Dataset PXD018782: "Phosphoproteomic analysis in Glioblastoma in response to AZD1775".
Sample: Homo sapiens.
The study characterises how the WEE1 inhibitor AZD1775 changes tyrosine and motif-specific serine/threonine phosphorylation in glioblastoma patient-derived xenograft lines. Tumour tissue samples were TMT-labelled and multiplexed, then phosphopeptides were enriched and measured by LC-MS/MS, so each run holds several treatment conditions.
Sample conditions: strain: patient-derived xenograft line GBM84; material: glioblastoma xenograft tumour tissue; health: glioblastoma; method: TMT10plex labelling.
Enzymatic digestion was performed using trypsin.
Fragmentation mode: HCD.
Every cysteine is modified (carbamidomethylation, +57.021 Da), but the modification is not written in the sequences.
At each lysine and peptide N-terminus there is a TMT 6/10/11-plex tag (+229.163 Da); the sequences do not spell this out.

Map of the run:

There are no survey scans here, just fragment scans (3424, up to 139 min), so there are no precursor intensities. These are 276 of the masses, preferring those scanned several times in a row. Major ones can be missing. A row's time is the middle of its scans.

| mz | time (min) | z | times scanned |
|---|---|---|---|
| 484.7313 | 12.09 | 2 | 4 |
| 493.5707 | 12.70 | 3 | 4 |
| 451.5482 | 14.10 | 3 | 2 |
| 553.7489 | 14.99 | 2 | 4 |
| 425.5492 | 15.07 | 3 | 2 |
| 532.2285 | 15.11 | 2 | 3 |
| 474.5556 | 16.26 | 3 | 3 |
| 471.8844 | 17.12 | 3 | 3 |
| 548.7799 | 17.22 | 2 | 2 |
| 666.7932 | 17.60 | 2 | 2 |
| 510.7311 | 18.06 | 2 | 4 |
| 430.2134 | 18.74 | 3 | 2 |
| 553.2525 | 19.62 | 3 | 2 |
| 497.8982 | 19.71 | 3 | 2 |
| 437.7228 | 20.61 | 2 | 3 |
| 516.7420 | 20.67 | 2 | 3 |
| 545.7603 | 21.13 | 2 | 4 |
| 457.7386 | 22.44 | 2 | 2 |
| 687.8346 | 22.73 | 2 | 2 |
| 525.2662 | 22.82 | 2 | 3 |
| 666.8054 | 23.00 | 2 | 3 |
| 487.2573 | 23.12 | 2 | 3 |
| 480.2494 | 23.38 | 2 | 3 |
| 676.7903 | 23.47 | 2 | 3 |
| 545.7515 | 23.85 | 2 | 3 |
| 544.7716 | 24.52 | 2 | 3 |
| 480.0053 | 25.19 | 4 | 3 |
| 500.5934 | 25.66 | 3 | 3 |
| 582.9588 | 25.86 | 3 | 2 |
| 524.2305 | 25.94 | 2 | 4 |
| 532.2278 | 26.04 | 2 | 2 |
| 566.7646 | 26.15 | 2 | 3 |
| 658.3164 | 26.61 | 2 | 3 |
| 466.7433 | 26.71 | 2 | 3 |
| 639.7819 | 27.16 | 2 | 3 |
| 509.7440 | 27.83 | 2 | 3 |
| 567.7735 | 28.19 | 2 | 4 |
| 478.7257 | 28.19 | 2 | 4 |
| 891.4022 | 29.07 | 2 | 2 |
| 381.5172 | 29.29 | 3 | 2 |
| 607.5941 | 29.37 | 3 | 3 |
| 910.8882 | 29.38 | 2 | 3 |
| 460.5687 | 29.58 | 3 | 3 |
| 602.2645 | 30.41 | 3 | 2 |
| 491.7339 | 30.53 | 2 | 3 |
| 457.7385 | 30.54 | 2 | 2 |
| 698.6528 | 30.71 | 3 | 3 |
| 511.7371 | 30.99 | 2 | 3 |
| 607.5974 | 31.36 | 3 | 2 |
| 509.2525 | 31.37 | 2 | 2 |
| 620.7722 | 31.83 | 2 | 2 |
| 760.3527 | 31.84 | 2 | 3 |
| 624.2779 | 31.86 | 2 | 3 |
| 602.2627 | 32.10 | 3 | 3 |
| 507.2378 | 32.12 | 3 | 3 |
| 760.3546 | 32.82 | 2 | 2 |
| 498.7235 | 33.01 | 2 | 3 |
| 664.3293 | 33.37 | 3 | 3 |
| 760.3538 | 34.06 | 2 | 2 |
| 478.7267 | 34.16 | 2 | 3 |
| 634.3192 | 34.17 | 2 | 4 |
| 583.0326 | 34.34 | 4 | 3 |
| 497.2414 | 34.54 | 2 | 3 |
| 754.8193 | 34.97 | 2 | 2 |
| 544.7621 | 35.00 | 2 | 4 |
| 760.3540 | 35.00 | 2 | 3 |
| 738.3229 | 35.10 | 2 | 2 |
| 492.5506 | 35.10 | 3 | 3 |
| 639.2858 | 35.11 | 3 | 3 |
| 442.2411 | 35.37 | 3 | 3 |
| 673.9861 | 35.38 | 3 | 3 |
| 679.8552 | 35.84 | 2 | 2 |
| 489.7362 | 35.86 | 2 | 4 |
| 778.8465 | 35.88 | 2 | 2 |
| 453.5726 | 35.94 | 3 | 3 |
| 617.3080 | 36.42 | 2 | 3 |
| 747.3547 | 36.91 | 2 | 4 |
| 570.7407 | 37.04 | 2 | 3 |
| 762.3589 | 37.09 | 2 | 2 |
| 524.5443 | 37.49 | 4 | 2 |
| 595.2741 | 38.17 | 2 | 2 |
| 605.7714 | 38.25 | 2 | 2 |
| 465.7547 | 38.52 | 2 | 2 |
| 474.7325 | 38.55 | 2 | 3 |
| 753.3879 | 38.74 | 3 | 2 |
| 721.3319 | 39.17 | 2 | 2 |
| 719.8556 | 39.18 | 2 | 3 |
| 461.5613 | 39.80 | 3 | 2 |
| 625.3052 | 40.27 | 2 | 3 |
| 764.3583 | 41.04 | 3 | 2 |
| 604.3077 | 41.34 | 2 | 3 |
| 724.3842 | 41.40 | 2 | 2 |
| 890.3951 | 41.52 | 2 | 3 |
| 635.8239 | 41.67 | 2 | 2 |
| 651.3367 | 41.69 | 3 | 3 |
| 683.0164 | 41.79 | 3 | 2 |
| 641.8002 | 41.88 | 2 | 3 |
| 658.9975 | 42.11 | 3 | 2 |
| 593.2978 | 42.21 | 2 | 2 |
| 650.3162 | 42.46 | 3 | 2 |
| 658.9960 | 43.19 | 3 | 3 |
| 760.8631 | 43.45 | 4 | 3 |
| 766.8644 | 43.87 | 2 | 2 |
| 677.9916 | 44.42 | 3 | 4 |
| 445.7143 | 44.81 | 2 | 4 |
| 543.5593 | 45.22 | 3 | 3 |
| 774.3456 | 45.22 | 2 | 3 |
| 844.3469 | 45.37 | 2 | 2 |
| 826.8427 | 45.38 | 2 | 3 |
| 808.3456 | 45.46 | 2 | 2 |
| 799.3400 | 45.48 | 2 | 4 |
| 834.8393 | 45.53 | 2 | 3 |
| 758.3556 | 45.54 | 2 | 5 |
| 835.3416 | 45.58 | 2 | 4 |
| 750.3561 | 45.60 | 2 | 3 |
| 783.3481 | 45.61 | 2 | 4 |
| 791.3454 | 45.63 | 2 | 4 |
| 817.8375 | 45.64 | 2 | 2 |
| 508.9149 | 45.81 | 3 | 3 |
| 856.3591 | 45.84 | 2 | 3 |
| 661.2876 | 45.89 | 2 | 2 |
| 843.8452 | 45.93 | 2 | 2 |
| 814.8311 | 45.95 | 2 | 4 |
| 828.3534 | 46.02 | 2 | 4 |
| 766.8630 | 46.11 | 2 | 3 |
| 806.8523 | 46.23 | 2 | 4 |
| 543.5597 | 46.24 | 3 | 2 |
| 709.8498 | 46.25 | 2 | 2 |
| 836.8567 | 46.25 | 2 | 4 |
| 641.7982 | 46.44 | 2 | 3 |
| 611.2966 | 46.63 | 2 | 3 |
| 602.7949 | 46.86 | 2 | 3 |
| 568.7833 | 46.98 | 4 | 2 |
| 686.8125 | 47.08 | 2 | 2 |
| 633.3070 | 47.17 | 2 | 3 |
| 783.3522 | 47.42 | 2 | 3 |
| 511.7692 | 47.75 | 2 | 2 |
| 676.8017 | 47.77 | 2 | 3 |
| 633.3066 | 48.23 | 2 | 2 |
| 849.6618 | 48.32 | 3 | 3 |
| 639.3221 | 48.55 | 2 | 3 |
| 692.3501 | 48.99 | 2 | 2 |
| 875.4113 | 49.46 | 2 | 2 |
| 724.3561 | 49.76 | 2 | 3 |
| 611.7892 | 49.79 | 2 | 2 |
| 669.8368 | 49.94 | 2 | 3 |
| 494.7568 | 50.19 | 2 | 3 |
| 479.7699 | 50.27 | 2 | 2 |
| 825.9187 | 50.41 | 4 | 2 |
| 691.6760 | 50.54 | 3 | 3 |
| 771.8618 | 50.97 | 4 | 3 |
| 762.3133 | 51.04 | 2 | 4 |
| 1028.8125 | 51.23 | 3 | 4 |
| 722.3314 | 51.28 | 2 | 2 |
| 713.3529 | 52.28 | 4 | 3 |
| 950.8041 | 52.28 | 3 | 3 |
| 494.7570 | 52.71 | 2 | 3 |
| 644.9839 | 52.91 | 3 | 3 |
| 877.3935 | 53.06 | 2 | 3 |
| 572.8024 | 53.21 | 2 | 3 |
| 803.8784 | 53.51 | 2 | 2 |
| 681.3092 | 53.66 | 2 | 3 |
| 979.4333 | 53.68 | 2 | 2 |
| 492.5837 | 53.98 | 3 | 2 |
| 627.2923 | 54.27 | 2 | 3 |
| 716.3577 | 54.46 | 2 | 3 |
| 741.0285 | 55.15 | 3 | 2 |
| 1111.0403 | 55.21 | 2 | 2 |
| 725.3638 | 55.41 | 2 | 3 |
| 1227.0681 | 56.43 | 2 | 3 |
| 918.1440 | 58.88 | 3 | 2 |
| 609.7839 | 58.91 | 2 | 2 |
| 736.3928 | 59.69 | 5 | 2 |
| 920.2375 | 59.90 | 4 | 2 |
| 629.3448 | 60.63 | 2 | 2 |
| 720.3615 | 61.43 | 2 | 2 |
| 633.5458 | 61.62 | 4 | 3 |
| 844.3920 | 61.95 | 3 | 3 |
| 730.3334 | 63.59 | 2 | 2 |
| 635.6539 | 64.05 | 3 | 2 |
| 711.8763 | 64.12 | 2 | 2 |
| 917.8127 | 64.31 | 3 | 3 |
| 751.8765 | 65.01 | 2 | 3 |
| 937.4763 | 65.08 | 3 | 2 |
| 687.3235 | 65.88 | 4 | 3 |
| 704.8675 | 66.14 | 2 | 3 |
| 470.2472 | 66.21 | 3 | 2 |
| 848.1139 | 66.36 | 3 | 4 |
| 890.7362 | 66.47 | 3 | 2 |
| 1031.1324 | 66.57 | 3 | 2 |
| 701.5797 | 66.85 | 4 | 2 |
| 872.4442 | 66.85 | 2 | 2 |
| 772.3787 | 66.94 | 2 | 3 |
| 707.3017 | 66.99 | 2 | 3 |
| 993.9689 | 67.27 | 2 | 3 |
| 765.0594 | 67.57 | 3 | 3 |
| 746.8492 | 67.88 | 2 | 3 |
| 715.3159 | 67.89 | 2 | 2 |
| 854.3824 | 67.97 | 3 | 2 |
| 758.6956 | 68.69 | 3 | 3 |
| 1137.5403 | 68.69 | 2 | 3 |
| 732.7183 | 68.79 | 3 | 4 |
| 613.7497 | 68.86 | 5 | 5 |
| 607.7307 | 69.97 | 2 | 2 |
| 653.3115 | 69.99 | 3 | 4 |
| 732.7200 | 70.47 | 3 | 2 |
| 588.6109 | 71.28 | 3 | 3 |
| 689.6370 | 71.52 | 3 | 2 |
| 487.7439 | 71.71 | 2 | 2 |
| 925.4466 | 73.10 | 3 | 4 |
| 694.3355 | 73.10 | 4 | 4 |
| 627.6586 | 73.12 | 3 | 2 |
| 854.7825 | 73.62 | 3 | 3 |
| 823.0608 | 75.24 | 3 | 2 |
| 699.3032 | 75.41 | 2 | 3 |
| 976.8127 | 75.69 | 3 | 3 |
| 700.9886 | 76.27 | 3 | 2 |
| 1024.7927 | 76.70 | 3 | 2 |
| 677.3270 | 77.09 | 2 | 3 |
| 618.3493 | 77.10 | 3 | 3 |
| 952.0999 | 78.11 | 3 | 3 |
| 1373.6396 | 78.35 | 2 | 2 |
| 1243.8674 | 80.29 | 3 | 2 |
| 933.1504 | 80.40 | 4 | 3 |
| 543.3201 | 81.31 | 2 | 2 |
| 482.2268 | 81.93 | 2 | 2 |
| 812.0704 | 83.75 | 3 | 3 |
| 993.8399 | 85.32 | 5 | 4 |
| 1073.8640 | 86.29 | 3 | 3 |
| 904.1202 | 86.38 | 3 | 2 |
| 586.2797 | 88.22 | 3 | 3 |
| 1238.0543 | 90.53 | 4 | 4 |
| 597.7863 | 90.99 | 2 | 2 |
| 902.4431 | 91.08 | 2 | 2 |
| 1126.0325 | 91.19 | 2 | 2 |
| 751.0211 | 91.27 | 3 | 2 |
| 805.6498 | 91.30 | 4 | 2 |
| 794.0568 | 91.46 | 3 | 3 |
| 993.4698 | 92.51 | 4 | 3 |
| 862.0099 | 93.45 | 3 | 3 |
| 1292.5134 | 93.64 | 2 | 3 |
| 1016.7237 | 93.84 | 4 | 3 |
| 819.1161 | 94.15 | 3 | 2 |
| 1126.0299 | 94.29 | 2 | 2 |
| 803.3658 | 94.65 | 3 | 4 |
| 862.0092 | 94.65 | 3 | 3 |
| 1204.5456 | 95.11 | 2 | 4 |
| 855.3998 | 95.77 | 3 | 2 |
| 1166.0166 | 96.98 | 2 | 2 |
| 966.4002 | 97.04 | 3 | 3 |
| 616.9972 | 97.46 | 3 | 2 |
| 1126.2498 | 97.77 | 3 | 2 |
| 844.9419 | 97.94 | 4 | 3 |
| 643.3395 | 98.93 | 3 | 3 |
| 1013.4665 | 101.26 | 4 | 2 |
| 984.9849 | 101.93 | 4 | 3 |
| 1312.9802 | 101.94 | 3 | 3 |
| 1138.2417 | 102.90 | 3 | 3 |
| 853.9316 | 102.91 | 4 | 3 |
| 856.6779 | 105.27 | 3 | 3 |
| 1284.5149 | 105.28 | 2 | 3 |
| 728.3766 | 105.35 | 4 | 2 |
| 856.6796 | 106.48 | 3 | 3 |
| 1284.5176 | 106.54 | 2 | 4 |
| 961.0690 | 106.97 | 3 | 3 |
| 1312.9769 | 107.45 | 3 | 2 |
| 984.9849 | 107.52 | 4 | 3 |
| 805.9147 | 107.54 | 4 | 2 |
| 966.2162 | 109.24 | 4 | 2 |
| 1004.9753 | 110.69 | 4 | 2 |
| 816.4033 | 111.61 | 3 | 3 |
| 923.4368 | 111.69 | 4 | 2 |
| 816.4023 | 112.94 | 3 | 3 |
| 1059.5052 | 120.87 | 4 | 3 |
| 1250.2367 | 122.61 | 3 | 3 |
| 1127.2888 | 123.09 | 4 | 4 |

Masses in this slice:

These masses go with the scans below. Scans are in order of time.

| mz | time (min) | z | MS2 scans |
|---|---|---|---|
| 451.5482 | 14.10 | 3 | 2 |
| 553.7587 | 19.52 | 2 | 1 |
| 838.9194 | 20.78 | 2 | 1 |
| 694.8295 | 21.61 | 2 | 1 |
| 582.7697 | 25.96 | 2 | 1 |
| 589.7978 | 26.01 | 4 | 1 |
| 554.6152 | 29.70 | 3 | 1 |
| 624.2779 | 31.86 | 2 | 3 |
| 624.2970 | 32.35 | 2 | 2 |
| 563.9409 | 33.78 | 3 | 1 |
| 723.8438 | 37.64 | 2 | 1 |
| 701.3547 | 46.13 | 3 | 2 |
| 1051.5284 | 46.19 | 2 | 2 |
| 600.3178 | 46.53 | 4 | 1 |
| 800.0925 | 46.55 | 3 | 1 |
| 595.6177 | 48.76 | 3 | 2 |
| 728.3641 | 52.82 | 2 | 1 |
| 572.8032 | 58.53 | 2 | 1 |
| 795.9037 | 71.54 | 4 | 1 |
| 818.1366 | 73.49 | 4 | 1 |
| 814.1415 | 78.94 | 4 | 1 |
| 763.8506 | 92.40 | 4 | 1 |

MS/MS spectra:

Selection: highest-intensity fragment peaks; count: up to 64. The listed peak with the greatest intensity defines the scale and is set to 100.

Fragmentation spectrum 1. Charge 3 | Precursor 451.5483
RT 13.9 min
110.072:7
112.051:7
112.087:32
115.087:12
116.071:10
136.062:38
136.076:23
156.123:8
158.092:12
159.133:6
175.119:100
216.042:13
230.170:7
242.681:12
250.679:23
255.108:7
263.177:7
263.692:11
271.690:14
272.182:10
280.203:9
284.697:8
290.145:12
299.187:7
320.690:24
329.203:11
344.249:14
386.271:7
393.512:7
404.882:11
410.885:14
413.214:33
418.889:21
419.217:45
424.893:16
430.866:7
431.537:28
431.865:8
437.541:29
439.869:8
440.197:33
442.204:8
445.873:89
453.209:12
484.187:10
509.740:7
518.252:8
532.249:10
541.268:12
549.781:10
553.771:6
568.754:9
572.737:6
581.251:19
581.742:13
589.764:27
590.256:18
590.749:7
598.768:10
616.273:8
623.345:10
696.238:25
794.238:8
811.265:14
Peptide call: RRDY[Phospho]YDR
How sure: highly likely, 85%
Lower-ranked matches: RRDYY[Phospho]DR [less likely, 15%]
Same sequence; the site is what is uncertain.
Interpreted peaks for the first candidate: {"112.087": "immonium R-NH3", "136.076": "immonium Y", "158.092": "y1-NH3", "175.119": "y1", "216.042": "immonium Y(ph)", "230.170": "whole tag", "263.177": "b2-NH3++", "271.690": "b2++", "290.145": "y2", "320.690": "b3-NH3++", "329.203": "b3++", "386.271": "b1", "418.889": "p-H3PO4+++", "442.204": "b4-NH3++", "445.873": "p-NH3+++", "453.209": "y3", "484.187": "y6++", "532.249": "b5++", "581.251": "b6-NH3++", "589.764": "b6++", "696.238": "y4", "794.238": "y5-NH3", "811.265": "y5"}

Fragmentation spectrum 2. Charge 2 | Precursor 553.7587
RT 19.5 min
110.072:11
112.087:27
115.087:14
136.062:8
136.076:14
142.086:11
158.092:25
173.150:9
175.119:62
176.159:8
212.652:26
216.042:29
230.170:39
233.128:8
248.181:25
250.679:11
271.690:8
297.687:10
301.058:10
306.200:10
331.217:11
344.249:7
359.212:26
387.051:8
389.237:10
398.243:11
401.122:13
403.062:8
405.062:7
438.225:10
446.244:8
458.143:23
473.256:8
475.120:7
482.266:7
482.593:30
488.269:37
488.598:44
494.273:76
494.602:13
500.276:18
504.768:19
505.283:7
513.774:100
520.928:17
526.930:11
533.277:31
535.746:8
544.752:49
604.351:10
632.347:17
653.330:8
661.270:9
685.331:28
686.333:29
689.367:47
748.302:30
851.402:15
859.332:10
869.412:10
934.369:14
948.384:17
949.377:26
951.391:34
Peptide call: ESSVGY[Phospho]R
How sure: almost certain, 99%
Lower-ranked matches: none in contention
Interpreted peaks: {"112.087": "immonium R-NH3", "136.076": "immonium Y", "158.092": "y1-NH3", "175.119": "y1", "216.042": "immonium Y(ph)", "230.170": "whole tag", "331.217": "a1", "359.212": "b1", "401.122": "y2-NH3", "446.244": "b2", "458.143": "y3-NH3", "504.768": "p-H3PO4++", "505.283": "a3", "533.277": "b3", "544.752": "p-H2O++", "604.351": "a4", "632.347": "b4", "661.270": "y5", "689.367": "b5", "748.302": "y6"}

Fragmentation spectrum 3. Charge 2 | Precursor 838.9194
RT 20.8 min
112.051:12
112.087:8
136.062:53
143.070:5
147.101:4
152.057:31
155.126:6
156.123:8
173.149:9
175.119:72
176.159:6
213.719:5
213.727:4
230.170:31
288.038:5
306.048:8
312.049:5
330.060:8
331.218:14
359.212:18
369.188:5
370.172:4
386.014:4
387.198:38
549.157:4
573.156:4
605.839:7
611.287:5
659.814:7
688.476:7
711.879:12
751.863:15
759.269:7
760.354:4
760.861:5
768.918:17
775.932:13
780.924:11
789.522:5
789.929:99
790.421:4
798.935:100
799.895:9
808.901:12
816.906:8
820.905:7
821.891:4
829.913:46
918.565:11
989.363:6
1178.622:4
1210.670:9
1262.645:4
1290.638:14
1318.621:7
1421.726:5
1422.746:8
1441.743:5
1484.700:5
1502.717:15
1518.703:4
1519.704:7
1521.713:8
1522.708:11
Peptide call: TKTEY[Phospho]EPDR
How sure: almost certain, 99%
Lower-ranked matches: none in contention
Interpreted peaks: {"112.087": "immonium R-NH3", "175.119": "y1", "230.170": "whole tag", "331.218": "b1", "369.188": "y3-H2O", "370.172": "y3-NH3", "387.198": "y3", "688.476": "b2", "751.863": "b8++", "759.269": "y5", "789.522": "b3", "789.929": "p-H3PO4++", "829.913": "p-H2O++", "918.565": "b4", "989.363": "y7", "1262.645": "a6", "1290.638": "b6", "1484.700": "b8-H2O", "1502.717": "b8"}

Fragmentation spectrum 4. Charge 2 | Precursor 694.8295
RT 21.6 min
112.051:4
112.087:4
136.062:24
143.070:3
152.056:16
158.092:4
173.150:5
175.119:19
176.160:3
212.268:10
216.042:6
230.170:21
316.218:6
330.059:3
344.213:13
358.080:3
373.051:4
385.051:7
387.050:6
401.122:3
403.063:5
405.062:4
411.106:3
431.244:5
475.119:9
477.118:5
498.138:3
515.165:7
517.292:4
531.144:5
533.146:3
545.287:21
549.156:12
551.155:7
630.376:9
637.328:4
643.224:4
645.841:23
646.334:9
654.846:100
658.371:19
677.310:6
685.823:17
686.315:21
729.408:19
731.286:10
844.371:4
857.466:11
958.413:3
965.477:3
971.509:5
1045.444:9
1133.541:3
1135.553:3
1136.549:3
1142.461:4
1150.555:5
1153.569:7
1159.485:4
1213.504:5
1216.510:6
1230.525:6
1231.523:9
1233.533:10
Peptide call: NSNIAQNY[Phospho]R
How sure: almost certain, 99%
Lower-ranked matches: none in contention
Interpreted peaks: {"112.087": "immonium R-NH3", "158.092": "y1-NH3", "175.119": "y1", "216.042": "immonium Y(ph)", "230.170": "whole tag", "316.218": "a1", "344.213": "b1", "401.122": "y2-NH3", "431.244": "b2", "515.165": "y3-NH3", "517.292": "a3", "545.287": "b3", "630.376": "a4", "643.224": "y4-NH3", "645.841": "p-H3PO4++", "658.371": "b4", "685.823": "p-H2O++", "686.315": "p-NH3++", "729.408": "b5", "731.286": "y5", "844.371": "y6", "857.466": "b6", "958.413": "y7", "971.509": "b7", "1045.444": "y8"}

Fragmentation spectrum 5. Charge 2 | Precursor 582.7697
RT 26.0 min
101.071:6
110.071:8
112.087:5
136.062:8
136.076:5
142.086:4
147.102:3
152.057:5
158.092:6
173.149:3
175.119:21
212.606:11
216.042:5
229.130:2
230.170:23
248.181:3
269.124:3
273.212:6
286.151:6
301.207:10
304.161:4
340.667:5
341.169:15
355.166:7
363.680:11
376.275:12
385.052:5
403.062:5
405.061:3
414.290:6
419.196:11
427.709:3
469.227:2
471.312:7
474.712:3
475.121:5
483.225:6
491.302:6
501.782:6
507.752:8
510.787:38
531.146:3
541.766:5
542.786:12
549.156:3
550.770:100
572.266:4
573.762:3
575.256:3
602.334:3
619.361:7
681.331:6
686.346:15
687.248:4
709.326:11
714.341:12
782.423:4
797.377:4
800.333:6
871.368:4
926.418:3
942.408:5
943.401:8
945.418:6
Peptide call: ALGY[Phospho]M[Oxidation]ER
How sure: almost certain, 99%
Lower-ranked matches: none in contention
Interpreted peaks: {"112.087": "immonium R-NH3", "136.076": "immonium Y", "158.092": "y1-NH3", "175.119": "y1", "216.042": "immonium Y(ph)", "230.170": "whole tag", "273.212": "a1", "286.151": "y2-H2O", "301.207": "b1", "304.161": "y2", "414.290": "b2", "471.312": "b3", "550.770": "p-CH4SO++", "573.762": "p-H2O++", "686.346": "a4", "687.248": "y5-CH4SO", "714.341": "b4", "797.377": "b5-CH4SO", "800.333": "y6-CH4SO", "926.418": "b6-CH4SO"}

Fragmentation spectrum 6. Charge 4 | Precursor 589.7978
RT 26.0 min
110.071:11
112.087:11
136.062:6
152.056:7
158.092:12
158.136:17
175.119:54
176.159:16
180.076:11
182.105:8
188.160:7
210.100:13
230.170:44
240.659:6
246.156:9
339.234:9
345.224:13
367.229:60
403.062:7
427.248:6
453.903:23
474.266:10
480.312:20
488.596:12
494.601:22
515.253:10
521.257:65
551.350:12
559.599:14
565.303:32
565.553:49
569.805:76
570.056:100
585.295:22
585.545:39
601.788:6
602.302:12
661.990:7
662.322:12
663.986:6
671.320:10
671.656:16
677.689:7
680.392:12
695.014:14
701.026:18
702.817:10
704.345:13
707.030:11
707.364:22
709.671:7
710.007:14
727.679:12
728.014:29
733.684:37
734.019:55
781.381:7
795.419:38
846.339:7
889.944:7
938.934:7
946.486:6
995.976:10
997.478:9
Peptide call: HIAEDSDRKY[Phospho]EEVAR
How sure: highly likely, 95%
Lower-ranked matches: none in contention
Interpreted peaks: {"110.071": "immonium H", "112.087": "immonium R-NH3", "158.092": "y1-NH3", "175.119": "y1", "230.170": "whole tag", "240.659": "b2++", "246.156": "y2", "339.234": "a1", "345.224": "y3", "367.229": "b1", "453.903": "y8+++", "474.266": "y4", "480.312": "b2", "521.257": "y10+++", "551.350": "b3", "559.599": "y11+++", "565.303": "p-H3PO4++++", "565.553": "p-H3PO4++++ isotope", "585.295": "b10+++", "585.545": "p-NH3++++", "602.302": "y7++", "663.986": "y14+++", "671.320": "b12+++", "671.656": "b12+++ isotope", "680.392": "b4", "704.345": "b13+++", "781.381": "y10++", "795.419": "b5", "846.339": "y6", "938.934": "y13++", "997.478": "b7"}

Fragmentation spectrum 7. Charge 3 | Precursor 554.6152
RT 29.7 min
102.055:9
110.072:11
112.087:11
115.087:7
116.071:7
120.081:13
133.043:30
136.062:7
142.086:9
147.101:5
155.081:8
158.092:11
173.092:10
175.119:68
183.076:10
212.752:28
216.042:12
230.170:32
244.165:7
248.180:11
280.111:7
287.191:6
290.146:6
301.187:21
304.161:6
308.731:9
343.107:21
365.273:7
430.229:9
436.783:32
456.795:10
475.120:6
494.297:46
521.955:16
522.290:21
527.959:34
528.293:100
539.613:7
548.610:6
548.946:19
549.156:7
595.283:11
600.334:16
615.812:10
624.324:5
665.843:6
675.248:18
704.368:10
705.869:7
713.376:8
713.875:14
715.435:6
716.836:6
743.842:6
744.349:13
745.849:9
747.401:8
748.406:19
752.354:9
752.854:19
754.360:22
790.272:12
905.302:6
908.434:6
Peptide call: GKLDDY[Phospho]QER
How sure: almost certain, 99%
Lower-ranked matches: none in contention
Interpreted peaks: {"102.055": "immonium E", "112.087": "immonium R-NH3", "158.092": "y1-NH3", "175.119": "y1", "216.042": "immonium Y(ph)", "230.170": "whole tag", "287.191": "b1", "304.161": "y2", "436.783": "b4++", "494.297": "b5++", "521.955": "p-H3PO4+++", "522.290": "p-H3PO4+++ isotope", "548.610": "p-H2O+++", "615.812": "b6++", "675.248": "y4", "790.272": "y5", "905.302": "y6"}

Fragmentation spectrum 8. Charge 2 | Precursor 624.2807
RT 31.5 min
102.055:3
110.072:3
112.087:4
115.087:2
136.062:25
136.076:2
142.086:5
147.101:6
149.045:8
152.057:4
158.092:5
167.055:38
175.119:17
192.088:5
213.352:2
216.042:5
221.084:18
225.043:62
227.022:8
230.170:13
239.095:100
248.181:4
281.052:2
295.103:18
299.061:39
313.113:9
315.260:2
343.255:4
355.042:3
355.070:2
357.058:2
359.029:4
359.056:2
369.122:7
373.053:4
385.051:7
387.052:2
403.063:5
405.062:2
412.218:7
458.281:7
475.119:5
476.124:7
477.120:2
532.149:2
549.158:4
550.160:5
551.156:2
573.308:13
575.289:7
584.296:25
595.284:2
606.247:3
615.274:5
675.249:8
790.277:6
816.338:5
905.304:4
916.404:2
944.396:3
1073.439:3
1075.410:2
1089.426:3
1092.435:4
Relative to scan 7, the neutral mass is about 414.28 Da lighter. The peaks in common include scan 7's y1, y4, y5 and y6.
Peptide call: LDDY[Phospho]QER
How sure: almost certain, 99%
Lower-ranked matches: none in contention
Interpreted peaks: {"102.055": "immonium E", "112.087": "immonium R-NH3", "136.076": "immonium Y", "158.092": "y1-NH3", "175.119": "y1", "216.042": "immonium Y(ph)", "230.170": "whole tag", "315.260": "a1", "343.255": "b1", "458.281": "b2", "573.308": "b3", "575.289": "p-H3PO4++", "615.274": "p-H2O++", "675.249": "y4", "790.277": "y5", "816.338": "b4", "905.304": "y6", "916.404": "a5", "944.396": "b5", "1073.439": "b6"}

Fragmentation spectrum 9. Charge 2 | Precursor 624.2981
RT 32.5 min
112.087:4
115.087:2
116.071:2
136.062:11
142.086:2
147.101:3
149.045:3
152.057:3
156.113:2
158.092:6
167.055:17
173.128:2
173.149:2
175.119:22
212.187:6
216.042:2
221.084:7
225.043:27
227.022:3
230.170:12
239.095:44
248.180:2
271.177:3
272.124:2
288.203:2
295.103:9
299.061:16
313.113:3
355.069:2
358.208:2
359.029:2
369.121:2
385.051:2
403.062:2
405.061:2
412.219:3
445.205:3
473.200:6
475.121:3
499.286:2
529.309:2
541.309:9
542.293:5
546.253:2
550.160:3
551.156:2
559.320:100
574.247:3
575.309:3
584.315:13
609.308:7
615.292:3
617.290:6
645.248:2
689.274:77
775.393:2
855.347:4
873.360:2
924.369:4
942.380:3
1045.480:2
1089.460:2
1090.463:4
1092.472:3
Peptide call: Y[Phospho]TDPSSLR
How sure: almost certain, 99%
Lower-ranked matches: none in contention
Interpreted peaks: {"112.087": "immonium R-NH3", "158.092": "y1-NH3", "175.119": "y1", "216.042": "immonium Y(ph)", "230.170": "whole tag", "271.177": "y2-NH3", "272.124": "int. PSS", "288.203": "y2", "358.208": "y3-NH3", "445.205": "a1", "473.200": "b1", "541.309": "y5-H2O", "542.293": "y5-NH3", "546.253": "a2", "559.320": "y5", "574.247": "b2", "575.309": "p-H3PO4++", "615.292": "p-H2O++", "689.274": "b3", "775.393": "y7", "855.347": "b5-H2O", "873.360": "b5", "942.380": "b6-H2O"}

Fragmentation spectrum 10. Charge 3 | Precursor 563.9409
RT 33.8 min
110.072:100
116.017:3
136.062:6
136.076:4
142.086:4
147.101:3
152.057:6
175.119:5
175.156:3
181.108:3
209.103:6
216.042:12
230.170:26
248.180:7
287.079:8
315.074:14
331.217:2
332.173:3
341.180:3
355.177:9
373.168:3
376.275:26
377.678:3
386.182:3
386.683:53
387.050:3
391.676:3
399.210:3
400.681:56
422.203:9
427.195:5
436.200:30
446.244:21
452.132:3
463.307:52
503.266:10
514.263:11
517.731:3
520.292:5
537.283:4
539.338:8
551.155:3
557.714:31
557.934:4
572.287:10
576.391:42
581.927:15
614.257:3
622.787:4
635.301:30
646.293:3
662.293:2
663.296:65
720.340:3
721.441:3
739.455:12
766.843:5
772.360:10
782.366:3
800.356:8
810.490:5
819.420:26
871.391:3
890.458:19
Peptide call: TDGCHAY[Phospho]LSK
How sure: almost certain, 99%
Lower-ranked matches: none in contention
Interpreted peaks: {"110.072": "immonium H", "136.076": "immonium Y", "181.108": "int. HA-CO", "209.103": "int. HA", "216.042": "immonium Y(ph)", "230.170": "whole tag", "287.079": "int. AY[Phospho]-CO", "315.074": "int. AY[Phospho]", "331.217": "b1", "376.275": "y1", "391.676": "b5-H2O++", "400.681": "b5++", "427.195": "b6-H2O++", "436.200": "b6++", "446.244": "b2", "452.132": "int. HAY[Phospho]", "463.307": "y2", "503.266": "b3", "514.263": "y6++", "557.714": "b7++", "557.934": "p-H2O+++", "576.391": "y3", "614.257": "b8++", "622.787": "y8++", "635.301": "a4", "663.296": "b4", "772.360": "a5", "800.356": "b5", "819.420": "y4", "871.391": "b6", "890.458": "y5"}

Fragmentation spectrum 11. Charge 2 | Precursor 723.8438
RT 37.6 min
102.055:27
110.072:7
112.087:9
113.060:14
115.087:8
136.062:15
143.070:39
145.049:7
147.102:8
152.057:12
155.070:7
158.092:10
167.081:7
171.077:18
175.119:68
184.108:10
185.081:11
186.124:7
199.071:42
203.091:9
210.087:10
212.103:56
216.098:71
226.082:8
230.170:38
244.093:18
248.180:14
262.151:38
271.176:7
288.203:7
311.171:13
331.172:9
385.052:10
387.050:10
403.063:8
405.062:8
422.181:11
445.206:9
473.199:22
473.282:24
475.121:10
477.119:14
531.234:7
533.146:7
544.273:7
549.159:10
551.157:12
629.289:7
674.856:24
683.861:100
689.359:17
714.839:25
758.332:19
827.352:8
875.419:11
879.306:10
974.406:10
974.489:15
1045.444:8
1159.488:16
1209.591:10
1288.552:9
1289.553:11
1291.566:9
Peptide call: Y[Phospho]VGESEANIR
How sure: almost certain, 99%
Lower-ranked matches: none in contention
Interpreted peaks: {"102.055": "immonium E", "112.087": "immonium R-NH3", "158.092": "y1-NH3", "175.119": "y1", "230.170": "whole tag", "271.176": "y2-NH3", "288.203": "y2", "445.206": "a1", "473.199": "b1", "473.282": "y4", "544.273": "a2", "629.289": "b3", "674.856": "p-H3PO4++", "689.359": "y6", "714.839": "p-H2O++", "758.332": "b4", "827.352": "b5-H2O", "875.419": "y8", "974.406": "b6", "974.489": "y9", "1045.444": "b7", "1159.488": "b8"}

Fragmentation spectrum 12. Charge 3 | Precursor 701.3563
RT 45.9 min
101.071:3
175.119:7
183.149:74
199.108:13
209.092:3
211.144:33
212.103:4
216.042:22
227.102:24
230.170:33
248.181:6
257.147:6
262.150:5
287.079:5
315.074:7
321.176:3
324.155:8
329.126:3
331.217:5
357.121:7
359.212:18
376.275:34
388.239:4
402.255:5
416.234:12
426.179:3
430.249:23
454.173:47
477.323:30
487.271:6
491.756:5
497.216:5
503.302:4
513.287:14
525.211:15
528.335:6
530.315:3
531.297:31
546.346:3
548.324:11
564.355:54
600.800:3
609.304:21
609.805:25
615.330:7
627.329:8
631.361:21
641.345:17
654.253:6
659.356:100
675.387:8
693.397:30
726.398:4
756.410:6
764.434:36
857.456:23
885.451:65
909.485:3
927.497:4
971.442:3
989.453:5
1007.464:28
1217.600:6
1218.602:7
Peptide call: EATQPEPIY[Phospho]AESTK
How sure: almost certain, 99%
Lower-ranked matches: none in contention
Interpreted peaks: {"101.071": "immonium Q", "183.149": "int. PI-CO", "199.108": "int. PE-CO", "209.092": "int. PE-H2O", "211.144": "int. PI", "216.042": "immonium Y(ph)", "227.102": "int. PE", "230.170": "whole tag", "287.079": "int. Y[Phospho]A-CO", "315.074": "int. Y[Phospho]A", "324.155": "int. PEP", "329.126": "int. IY[Phospho]-CO", "331.217": "a1", "357.121": "int. IY[Phospho]", "359.212": "b1", "376.275": "y1", "402.255": "a2", "430.249": "b2", "454.173": "int. PIY[Phospho]", "477.323": "y2", "503.302": "a3", "513.287": "b3-H2O", "525.211": "int. PIY[Phospho]A", "531.297": "b3", "546.346": "y3-H2O", "564.355": "y3", "609.304": "y8++", "609.805": "y8++ isotope", "631.361": "a4", "641.345": "b4-H2O", "654.253": "int. PIY[Phospho]AE", "659.356": "b4", "675.387": "y4-H2O", "693.397": "y4", "756.410": "b5", "764.434": "y5", "857.456": "a6", "885.451": "b6", "989.453": "y6-H2O", "1007.464": "y6", "1217.600": "y8", "1218.602": "y8 isotope"}

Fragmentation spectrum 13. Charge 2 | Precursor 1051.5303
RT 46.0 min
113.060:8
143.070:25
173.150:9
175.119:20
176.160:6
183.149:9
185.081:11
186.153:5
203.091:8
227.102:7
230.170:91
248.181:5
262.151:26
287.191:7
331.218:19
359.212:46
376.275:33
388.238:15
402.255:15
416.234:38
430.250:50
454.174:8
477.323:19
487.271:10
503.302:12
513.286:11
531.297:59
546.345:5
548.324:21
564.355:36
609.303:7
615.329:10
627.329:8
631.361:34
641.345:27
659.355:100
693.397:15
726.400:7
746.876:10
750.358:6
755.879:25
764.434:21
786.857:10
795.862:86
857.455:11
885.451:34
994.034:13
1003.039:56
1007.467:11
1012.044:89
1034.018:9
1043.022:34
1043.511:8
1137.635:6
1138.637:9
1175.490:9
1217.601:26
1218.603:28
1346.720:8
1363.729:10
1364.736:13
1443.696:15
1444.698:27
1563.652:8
The same neutral mass as scan 12, in a different charge state and at about the same time. The peaks in common include that scan's y1, y2, y3, y4, y5, y6, y8 and y8++.
Peptide call: EATQPEPIY[Phospho]AESTK
How sure: almost certain, 99%
Lower-ranked matches: none in contention
Interpreted peaks: {"227.102": "int. PE", "230.170": "whole tag", "331.218": "a1", "359.212": "b1", "376.275": "y1", "402.255": "a2", "430.250": "b2", "454.174": "int. PIY[Phospho]", "477.323": "y2", "503.302": "a3", "513.286": "b3-H2O", "531.297": "b3", "546.345": "y3-H2O", "564.355": "y3", "609.303": "y8++", "631.361": "a4", "641.345": "b4-H2O", "659.355": "b4", "693.397": "y4", "764.434": "y5", "857.455": "a6", "885.451": "b6", "1007.467": "y6", "1217.601": "y8", "1218.603": "y8 isotope", "1443.696": "y10"}

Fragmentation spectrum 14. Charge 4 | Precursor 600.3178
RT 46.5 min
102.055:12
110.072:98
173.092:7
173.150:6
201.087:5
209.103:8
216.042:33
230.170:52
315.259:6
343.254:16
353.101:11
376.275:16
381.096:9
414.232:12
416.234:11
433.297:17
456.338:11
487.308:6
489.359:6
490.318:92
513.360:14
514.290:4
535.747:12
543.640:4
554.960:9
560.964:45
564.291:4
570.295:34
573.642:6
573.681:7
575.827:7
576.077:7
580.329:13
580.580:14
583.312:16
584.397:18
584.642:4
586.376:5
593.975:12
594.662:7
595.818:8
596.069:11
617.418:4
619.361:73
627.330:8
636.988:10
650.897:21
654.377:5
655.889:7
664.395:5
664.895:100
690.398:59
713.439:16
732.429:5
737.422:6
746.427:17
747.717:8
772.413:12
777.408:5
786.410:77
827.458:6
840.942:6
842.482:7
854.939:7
Peptide call: LLGAEEKEY[Phospho]HAEGGK
How sure: highly likely, 90%
Lower-ranked matches: none in contention
Interpreted peaks: {"102.055": "immonium E", "110.072": "immonium H", "173.092": "int. AE-CO", "201.087": "int. AE", "209.103": "int. HA", "216.042": "immonium Y(ph)", "230.170": "whole tag", "315.259": "a1", "343.254": "b1", "353.101": "int. Y[Phospho]H-CO", "376.275": "y1", "381.096": "int. Y[Phospho]H", "414.232": "y6++", "433.297": "y2", "456.338": "b2", "487.308": "int. EK", "490.318": "y3", "513.360": "b3", "535.747": "y7++", "570.295": "b10+++", "575.827": "p-H3PO4++++", "576.077": "p-H3PO4++++ isotope", "584.397": "b4", "593.975": "b11+++", "595.818": "p-H2O++++", "596.069": "p-NH3++++", "619.361": "y4", "636.988": "b12+++", "655.889": "b8-H2O++", "664.895": "b8++", "690.398": "y5", "713.439": "b5", "777.408": "b9-H2O++", "786.410": "b9++", "827.458": "y6", "842.482": "b6", "854.939": "b10++"}

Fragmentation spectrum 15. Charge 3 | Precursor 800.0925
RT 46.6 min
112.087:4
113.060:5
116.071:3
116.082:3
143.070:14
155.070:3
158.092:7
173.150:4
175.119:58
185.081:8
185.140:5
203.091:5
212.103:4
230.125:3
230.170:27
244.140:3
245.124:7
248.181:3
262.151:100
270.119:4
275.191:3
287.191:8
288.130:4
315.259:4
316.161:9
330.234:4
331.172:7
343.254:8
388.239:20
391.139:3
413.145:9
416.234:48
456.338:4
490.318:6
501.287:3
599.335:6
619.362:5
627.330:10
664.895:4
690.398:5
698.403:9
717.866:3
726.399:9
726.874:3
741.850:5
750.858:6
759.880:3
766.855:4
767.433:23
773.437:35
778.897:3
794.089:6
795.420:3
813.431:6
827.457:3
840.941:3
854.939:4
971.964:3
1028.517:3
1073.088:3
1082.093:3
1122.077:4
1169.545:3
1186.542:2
Same neutral mass as scan 14, at another charge and at about the same time. The peaks in common include that scan's b1, b2, b8++, b10++, y3, y4, y5 and y6.
Peptide call: LLGAEEKEY[Phospho]HAEGGK
How sure: highly likely, 90%
Lower-ranked matches: none in contention
Interpreted peaks: {"230.170": "whole tag", "315.259": "a1", "343.254": "b1", "456.338": "b2", "490.318": "y3", "619.362": "y4", "664.895": "b8++", "690.398": "y5", "767.433": "p-H3PO4+++", "778.897": "y9++", "794.089": "p-H2O+++", "827.457": "y6", "854.939": "b10++", "971.964": "y13++", "1028.517": "y14++"}

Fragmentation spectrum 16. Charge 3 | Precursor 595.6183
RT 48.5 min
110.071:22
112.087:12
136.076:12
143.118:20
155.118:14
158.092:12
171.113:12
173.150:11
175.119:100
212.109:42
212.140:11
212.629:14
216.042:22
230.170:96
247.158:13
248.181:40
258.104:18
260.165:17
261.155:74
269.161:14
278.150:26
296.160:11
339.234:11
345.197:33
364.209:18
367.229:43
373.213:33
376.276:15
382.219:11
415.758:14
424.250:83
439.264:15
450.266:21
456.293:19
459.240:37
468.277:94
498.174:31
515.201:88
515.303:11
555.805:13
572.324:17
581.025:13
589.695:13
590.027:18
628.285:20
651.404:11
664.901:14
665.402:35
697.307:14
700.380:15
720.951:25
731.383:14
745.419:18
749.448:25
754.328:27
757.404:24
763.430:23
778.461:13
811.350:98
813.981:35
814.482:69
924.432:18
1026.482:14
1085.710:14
Peptide call: HTPPTIGGS[Phospho]LPY[Phospho]R
How sure: almost certain, 99%
Lower-ranked matches: none in contention
Interpreted peaks: {"110.071": "immonium H", "112.087": "immonium R-NH3", "136.076": "immonium Y", "158.092": "y1-NH3", "175.119": "y1", "216.042": "immonium Y(ph)", "230.170": "whole tag", "258.104": "y3++", "278.150": "int. TPP-H2O", "296.160": "int. TPP", "339.234": "a1", "367.229": "b1", "373.213": "b5-H2O++", "382.219": "b5++", "450.266": "b2-H2O", "468.277": "b2", "498.174": "y3-NH3", "515.201": "y3", "628.285": "y4", "697.307": "y5-H3PO4", "745.419": "b5-H2O", "754.328": "y6-H3PO4", "763.430": "b5", "811.350": "y7-H3PO4", "924.432": "y8-H3PO4"}

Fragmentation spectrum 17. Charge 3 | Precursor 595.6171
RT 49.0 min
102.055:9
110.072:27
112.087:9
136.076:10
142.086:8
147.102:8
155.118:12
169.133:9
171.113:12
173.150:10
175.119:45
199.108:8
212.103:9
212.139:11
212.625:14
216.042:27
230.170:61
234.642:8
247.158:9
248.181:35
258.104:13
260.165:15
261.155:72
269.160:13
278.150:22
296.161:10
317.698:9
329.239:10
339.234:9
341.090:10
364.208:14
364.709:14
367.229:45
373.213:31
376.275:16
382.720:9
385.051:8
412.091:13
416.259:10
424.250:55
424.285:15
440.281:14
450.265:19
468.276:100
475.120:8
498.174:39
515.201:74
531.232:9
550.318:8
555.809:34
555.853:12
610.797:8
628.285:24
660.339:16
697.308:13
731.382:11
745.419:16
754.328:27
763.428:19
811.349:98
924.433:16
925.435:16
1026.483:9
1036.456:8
Same precursor as scan 16 and at about the same time. Shared peaks include scan 16's b1, b2, b5, y1, y3, y3++ and y4.
Peptide call: HTPPTIGGS[Phospho]LPY[Phospho]R
How sure: almost certain, 99%
Lower-ranked matches: none in contention
Interpreted peaks: {"110.072": "immonium H", "112.087": "immonium R-NH3", "136.076": "immonium Y", "171.113": "int. IG", "175.119": "y1", "199.108": "int. TP", "216.042": "immonium Y(ph)", "230.170": "whole tag", "234.642": "b2++", "258.104": "y3++", "278.150": "int. TPP-H2O", "296.161": "int. TPP", "339.234": "a1", "341.090": "int. PY[Phospho]", "367.229": "b1", "373.213": "b5-H2O++", "440.281": "a2", "450.265": "b2-H2O", "468.276": "b2", "498.174": "y3-NH3", "515.201": "y3", "628.285": "y4", "697.308": "y5-H3PO4", "745.419": "b5-H2O", "754.328": "y6-H3PO4", "763.428": "b5", "811.349": "y7-H3PO4", "924.433": "y8-H3PO4", "925.435": "y8-H3PO4 isotope"}

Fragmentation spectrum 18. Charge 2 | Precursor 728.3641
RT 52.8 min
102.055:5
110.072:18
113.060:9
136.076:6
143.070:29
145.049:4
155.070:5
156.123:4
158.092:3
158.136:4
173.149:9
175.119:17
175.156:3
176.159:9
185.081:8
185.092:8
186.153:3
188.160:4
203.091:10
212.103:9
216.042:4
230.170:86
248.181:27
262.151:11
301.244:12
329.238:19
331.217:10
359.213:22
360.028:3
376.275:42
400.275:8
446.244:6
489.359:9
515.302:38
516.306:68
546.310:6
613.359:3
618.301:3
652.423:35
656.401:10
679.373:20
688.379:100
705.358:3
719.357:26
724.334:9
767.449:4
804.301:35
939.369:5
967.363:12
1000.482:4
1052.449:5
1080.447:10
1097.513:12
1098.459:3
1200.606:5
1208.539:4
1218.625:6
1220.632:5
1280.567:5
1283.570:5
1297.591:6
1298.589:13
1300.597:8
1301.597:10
Peptide call: ESY[Phospho]DYLK
How sure: almost certain, 99%
Lower-ranked matches: none in contention
Interpreted peaks: {"102.055": "immonium E", "136.076": "immonium Y", "216.042": "immonium Y(ph)", "230.170": "whole tag", "331.217": "a1", "359.213": "b1", "376.275": "y1", "446.244": "b2", "489.359": "y2", "652.423": "y3", "679.373": "p-H3PO4++", "719.357": "p-H2O++", "767.449": "y4", "804.301": "b4", "939.369": "a5", "967.363": "b5", "1052.449": "a6", "1080.447": "b6", "1097.513": "y6"}

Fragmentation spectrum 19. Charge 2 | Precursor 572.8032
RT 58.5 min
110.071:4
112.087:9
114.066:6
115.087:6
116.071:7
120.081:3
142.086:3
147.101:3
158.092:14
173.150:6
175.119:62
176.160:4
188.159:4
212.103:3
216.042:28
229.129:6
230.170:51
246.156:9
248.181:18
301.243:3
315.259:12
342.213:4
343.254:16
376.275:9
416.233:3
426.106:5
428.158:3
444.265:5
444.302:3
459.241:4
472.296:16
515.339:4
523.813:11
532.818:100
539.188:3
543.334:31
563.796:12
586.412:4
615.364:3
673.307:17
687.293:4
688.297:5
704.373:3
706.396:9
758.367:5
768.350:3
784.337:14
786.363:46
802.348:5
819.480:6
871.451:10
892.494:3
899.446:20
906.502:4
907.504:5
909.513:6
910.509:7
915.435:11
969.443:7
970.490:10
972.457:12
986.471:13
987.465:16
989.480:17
Peptide call: LEAY[Phospho]LAR
How sure: almost certain, 99%
Lower-ranked matches: none in contention
Interpreted peaks: {"112.087": "immonium R-NH3", "158.092": "y1-NH3", "175.119": "y1", "216.042": "immonium Y(ph)", "229.129": "y2-NH3", "230.170": "whole tag", "246.156": "y2", "315.259": "a1", "342.213": "y3-NH3", "343.254": "b1", "428.158": "int. AY[Phospho]L", "444.302": "a2", "472.296": "b2", "515.339": "a3", "523.813": "p-H3PO4++", "543.334": "b3", "563.796": "p-H2O++", "673.307": "y5", "758.367": "a4", "768.350": "b4-H2O", "784.337": "y6-H2O", "786.363": "b4", "802.348": "y6", "871.451": "a5", "899.446": "b5", "970.490": "b6"}

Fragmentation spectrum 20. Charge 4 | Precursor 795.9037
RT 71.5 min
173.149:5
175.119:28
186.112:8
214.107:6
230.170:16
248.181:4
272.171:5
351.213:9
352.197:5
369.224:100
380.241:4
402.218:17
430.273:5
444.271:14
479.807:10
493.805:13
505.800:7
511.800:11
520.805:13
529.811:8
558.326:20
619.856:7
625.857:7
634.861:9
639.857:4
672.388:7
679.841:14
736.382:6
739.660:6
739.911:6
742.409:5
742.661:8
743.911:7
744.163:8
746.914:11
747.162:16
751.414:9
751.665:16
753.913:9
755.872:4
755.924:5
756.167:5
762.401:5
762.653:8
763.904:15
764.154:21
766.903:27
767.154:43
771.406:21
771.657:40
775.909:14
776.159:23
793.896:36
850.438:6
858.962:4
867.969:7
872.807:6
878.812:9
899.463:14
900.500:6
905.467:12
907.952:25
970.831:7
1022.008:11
Peptide call: GDKQVEY[Phospho]LDLDLDSGKST[Phospho]PPR
How sure: about even, 50%
Lower-ranked matches: GDKQVEY[Phospho]LDLDLDS[Phospho]GKSTPPR [less likely, 30%]; GDKQVEY[Phospho]LDLDLDSGKS[Phospho]TPPR [less likely, 15%]
Same sequence; the site is what is uncertain.
Interpreted peaks for the first candidate: {"175.119": "y1", "230.170": "whole tag", "272.171": "y2", "351.213": "y3-H2O", "352.197": "y3-NH3", "369.224": "y3", "380.241": "b3++", "402.218": "b2", "444.271": "b4++", "493.805": "b5++", "520.805": "y8-H3PO4++", "558.326": "b6++", "634.861": "y10-H3PO4++", "679.841": "b7++", "736.382": "b8++", "771.406": "p-H3PO4++++", "771.657": "p-H3PO4++++ isotope", "793.896": "b9++", "850.438": "b10++", "907.952": "b11++", "1022.008": "b13++"}

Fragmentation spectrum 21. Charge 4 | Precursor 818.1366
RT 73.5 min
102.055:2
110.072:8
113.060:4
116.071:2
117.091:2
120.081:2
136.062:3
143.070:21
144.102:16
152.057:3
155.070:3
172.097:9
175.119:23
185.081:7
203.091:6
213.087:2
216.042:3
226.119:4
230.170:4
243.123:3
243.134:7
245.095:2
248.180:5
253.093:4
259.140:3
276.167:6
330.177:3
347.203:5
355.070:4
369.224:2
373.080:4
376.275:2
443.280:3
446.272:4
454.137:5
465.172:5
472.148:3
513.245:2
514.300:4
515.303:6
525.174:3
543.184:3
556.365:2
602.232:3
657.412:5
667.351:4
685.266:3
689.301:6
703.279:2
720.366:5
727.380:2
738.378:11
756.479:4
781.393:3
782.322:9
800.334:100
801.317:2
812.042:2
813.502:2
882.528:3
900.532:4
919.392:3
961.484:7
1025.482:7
Peptide call: NVLTVGSVSSEELDENY[Phospho]VPM[Oxidation]NPNSPPR
How sure: highly likely, 85%
Lower-ranked matches: none of these [less likely, 15%]
Interpreted peaks: {"102.055": "immonium E", "175.119": "y1", "216.042": "immonium Y(ph)", "230.170": "whole tag", "369.224": "y3", "443.280": "b2", "513.245": "y9++", "556.365": "b3", "657.412": "b4", "667.351": "y6", "756.479": "b5", "781.393": "y7", "813.502": "b6", "882.528": "b7-H2O", "900.532": "b7", "961.484": "y9-CH4SO", "1025.482": "y9"}

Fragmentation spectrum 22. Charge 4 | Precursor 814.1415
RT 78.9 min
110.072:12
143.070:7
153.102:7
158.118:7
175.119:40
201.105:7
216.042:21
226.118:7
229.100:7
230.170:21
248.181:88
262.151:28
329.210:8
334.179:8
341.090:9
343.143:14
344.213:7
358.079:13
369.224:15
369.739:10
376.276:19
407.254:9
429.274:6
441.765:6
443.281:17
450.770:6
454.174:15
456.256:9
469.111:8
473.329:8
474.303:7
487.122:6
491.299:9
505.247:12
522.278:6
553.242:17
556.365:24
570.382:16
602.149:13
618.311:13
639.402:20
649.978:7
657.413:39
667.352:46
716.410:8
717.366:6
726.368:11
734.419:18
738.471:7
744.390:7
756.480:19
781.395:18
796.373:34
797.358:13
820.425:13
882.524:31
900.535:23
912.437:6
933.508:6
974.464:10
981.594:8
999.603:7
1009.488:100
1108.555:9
Compared with scan 21, this peptide measures about 15.98 Da lighter. The peaks in common include that scan's b3, b4, b5, b7, y1, y3, y6 and y7. Shifted by that mass, divided by the ion's charge: that scan's y9 to 1009.488, y9++ to 505.247.
Peptide call: NVLTVGSVSSEELDENY[Phospho]VPMNPNSPPR
How sure: about even, 55%
Lower-ranked matches: NVLTVGSVSS[Phospho]EELDENYVPMNPNSPPR [less likely, 25%]; NVLTVGSVS[Phospho]SEELDENYVPMNPNSPPR [less likely, 20%]
Same sequence; the site is what is uncertain.
Interpreted peaks for the first candidate: {"175.119": "y1", "201.105": "int. PM-CO", "216.042": "immonium Y(ph)", "229.100": "int. PM", "230.170": "whole tag", "334.179": "y6++", "343.143": "int. PMN", "344.213": "b1", "358.079": "int. NY[Phospho]", "369.224": "y3", "443.281": "b2", "456.256": "y4", "469.111": "int. ENY[Phospho]-H2O", "487.122": "int. ENY[Phospho]", "505.247": "y9++", "556.365": "b3", "602.149": "int. DENY[Phospho]", "639.402": "b4-H2O", "657.413": "b4", "667.352": "y6", "738.471": "b5-H2O", "756.480": "b5", "781.395": "y7", "882.524": "b7-H2O", "900.535": "b7", "912.437": "y8", "981.594": "b8-H2O", "999.603": "b8", "1009.488": "y9", "1108.555": "y10"}

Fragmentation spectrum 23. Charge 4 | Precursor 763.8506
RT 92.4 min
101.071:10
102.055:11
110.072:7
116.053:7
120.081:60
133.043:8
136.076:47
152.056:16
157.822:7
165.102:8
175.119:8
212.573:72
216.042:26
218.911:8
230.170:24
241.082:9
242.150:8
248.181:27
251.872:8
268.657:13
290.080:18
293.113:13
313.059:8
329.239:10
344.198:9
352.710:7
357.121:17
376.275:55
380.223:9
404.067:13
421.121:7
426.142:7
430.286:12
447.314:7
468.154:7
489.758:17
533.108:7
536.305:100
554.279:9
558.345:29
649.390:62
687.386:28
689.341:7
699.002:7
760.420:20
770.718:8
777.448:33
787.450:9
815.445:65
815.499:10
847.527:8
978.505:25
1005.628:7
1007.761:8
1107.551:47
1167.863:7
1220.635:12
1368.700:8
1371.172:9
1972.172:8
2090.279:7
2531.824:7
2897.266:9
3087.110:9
Peptide call: VTQEQYELY[Phospho]CEMGSTFQLCK
How sure: about even, 55%
Lower-ranked matches: VTQEQYELYCEMGS[Phospho]TFQLCK [less likely, 25%]; VTQEQYELYCEMGST[Phospho]FQLCK [less likely, 15%]
Same sequence; the site is what is uncertain.
Interpreted peaks for the first candidate: {"101.071": "immonium Q", "102.055": "immonium E", "120.081": "immonium F", "133.043": "immonium C(cam)", "136.076": "immonium Y", "216.042": "immonium Y(ph)", "230.170": "whole tag", "242.150": "int. QL", "268.657": "y2++", "290.080": "int. CE", "293.113": "int. YE", "329.239": "b1", "357.121": "int. LY[Phospho]", "376.275": "y1", "404.067": "int. Y[Phospho]C", "421.121": "int. CEM", "430.286": "b2", "533.108": "int. Y[Phospho]CE", "536.305": "y2", "558.345": "b3", "649.390": "y3", "687.386": "b4", "760.420": "y4-NH3", "777.448": "y4", "787.450": "a5", "815.445": "b5", "978.505": "b6", "1107.551": "b7", "1220.635": "b8"}

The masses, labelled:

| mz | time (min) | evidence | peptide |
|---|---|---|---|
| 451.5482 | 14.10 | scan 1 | RRDY[Phospho]YDR (site uncertain) |
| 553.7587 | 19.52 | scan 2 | ESSVGY[Phospho]R |
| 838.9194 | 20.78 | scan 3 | TKTEY[Phospho]EPDR |
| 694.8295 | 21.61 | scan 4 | NSNIAQNY[Phospho]R |
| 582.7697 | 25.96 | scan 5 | ALGY[Phospho]M[Oxidation]ER |
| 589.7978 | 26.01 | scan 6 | HIAEDSDRKY[Phospho]EEVAR |
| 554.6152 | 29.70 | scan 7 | GKLDDY[Phospho]QER |
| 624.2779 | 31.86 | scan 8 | LDDY[Phospho]QER |
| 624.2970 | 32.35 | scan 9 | Y[Phospho]TDPSSLR |
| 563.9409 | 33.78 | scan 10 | TDGCHAY[Phospho]LSK |
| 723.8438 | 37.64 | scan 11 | Y[Phospho]VGESEANIR |
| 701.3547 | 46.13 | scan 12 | EATQPEPIY[Phospho]AESTK |
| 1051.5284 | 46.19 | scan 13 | EATQPEPIY[Phospho]AESTK |
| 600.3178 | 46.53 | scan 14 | LLGAEEKEY[Phospho]HAEGGK |
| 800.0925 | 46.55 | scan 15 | LLGAEEKEY[Phospho]HAEGGK |
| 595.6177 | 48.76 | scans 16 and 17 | HTPPTIGGS[Phospho]LPY[Phospho]R |
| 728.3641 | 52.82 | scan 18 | ESY[Phospho]DYLK |
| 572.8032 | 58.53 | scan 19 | LEAY[Phospho]LAR |
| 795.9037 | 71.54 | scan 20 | GDKQVEY[Phospho]LDLDLDSGKST[Phospho]PPR (site uncertain) |
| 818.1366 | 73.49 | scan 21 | NVLTVGSVSSEELDENY[Phospho]VPM[Oxidation]NPNSPPR |
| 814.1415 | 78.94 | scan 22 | NVLTVGSVSSEELDENY[Phospho]VPMNPNSPPR (site uncertain) |
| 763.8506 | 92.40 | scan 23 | VTQEQYELY[Phospho]CEMGSTFQLCK (site uncertain) |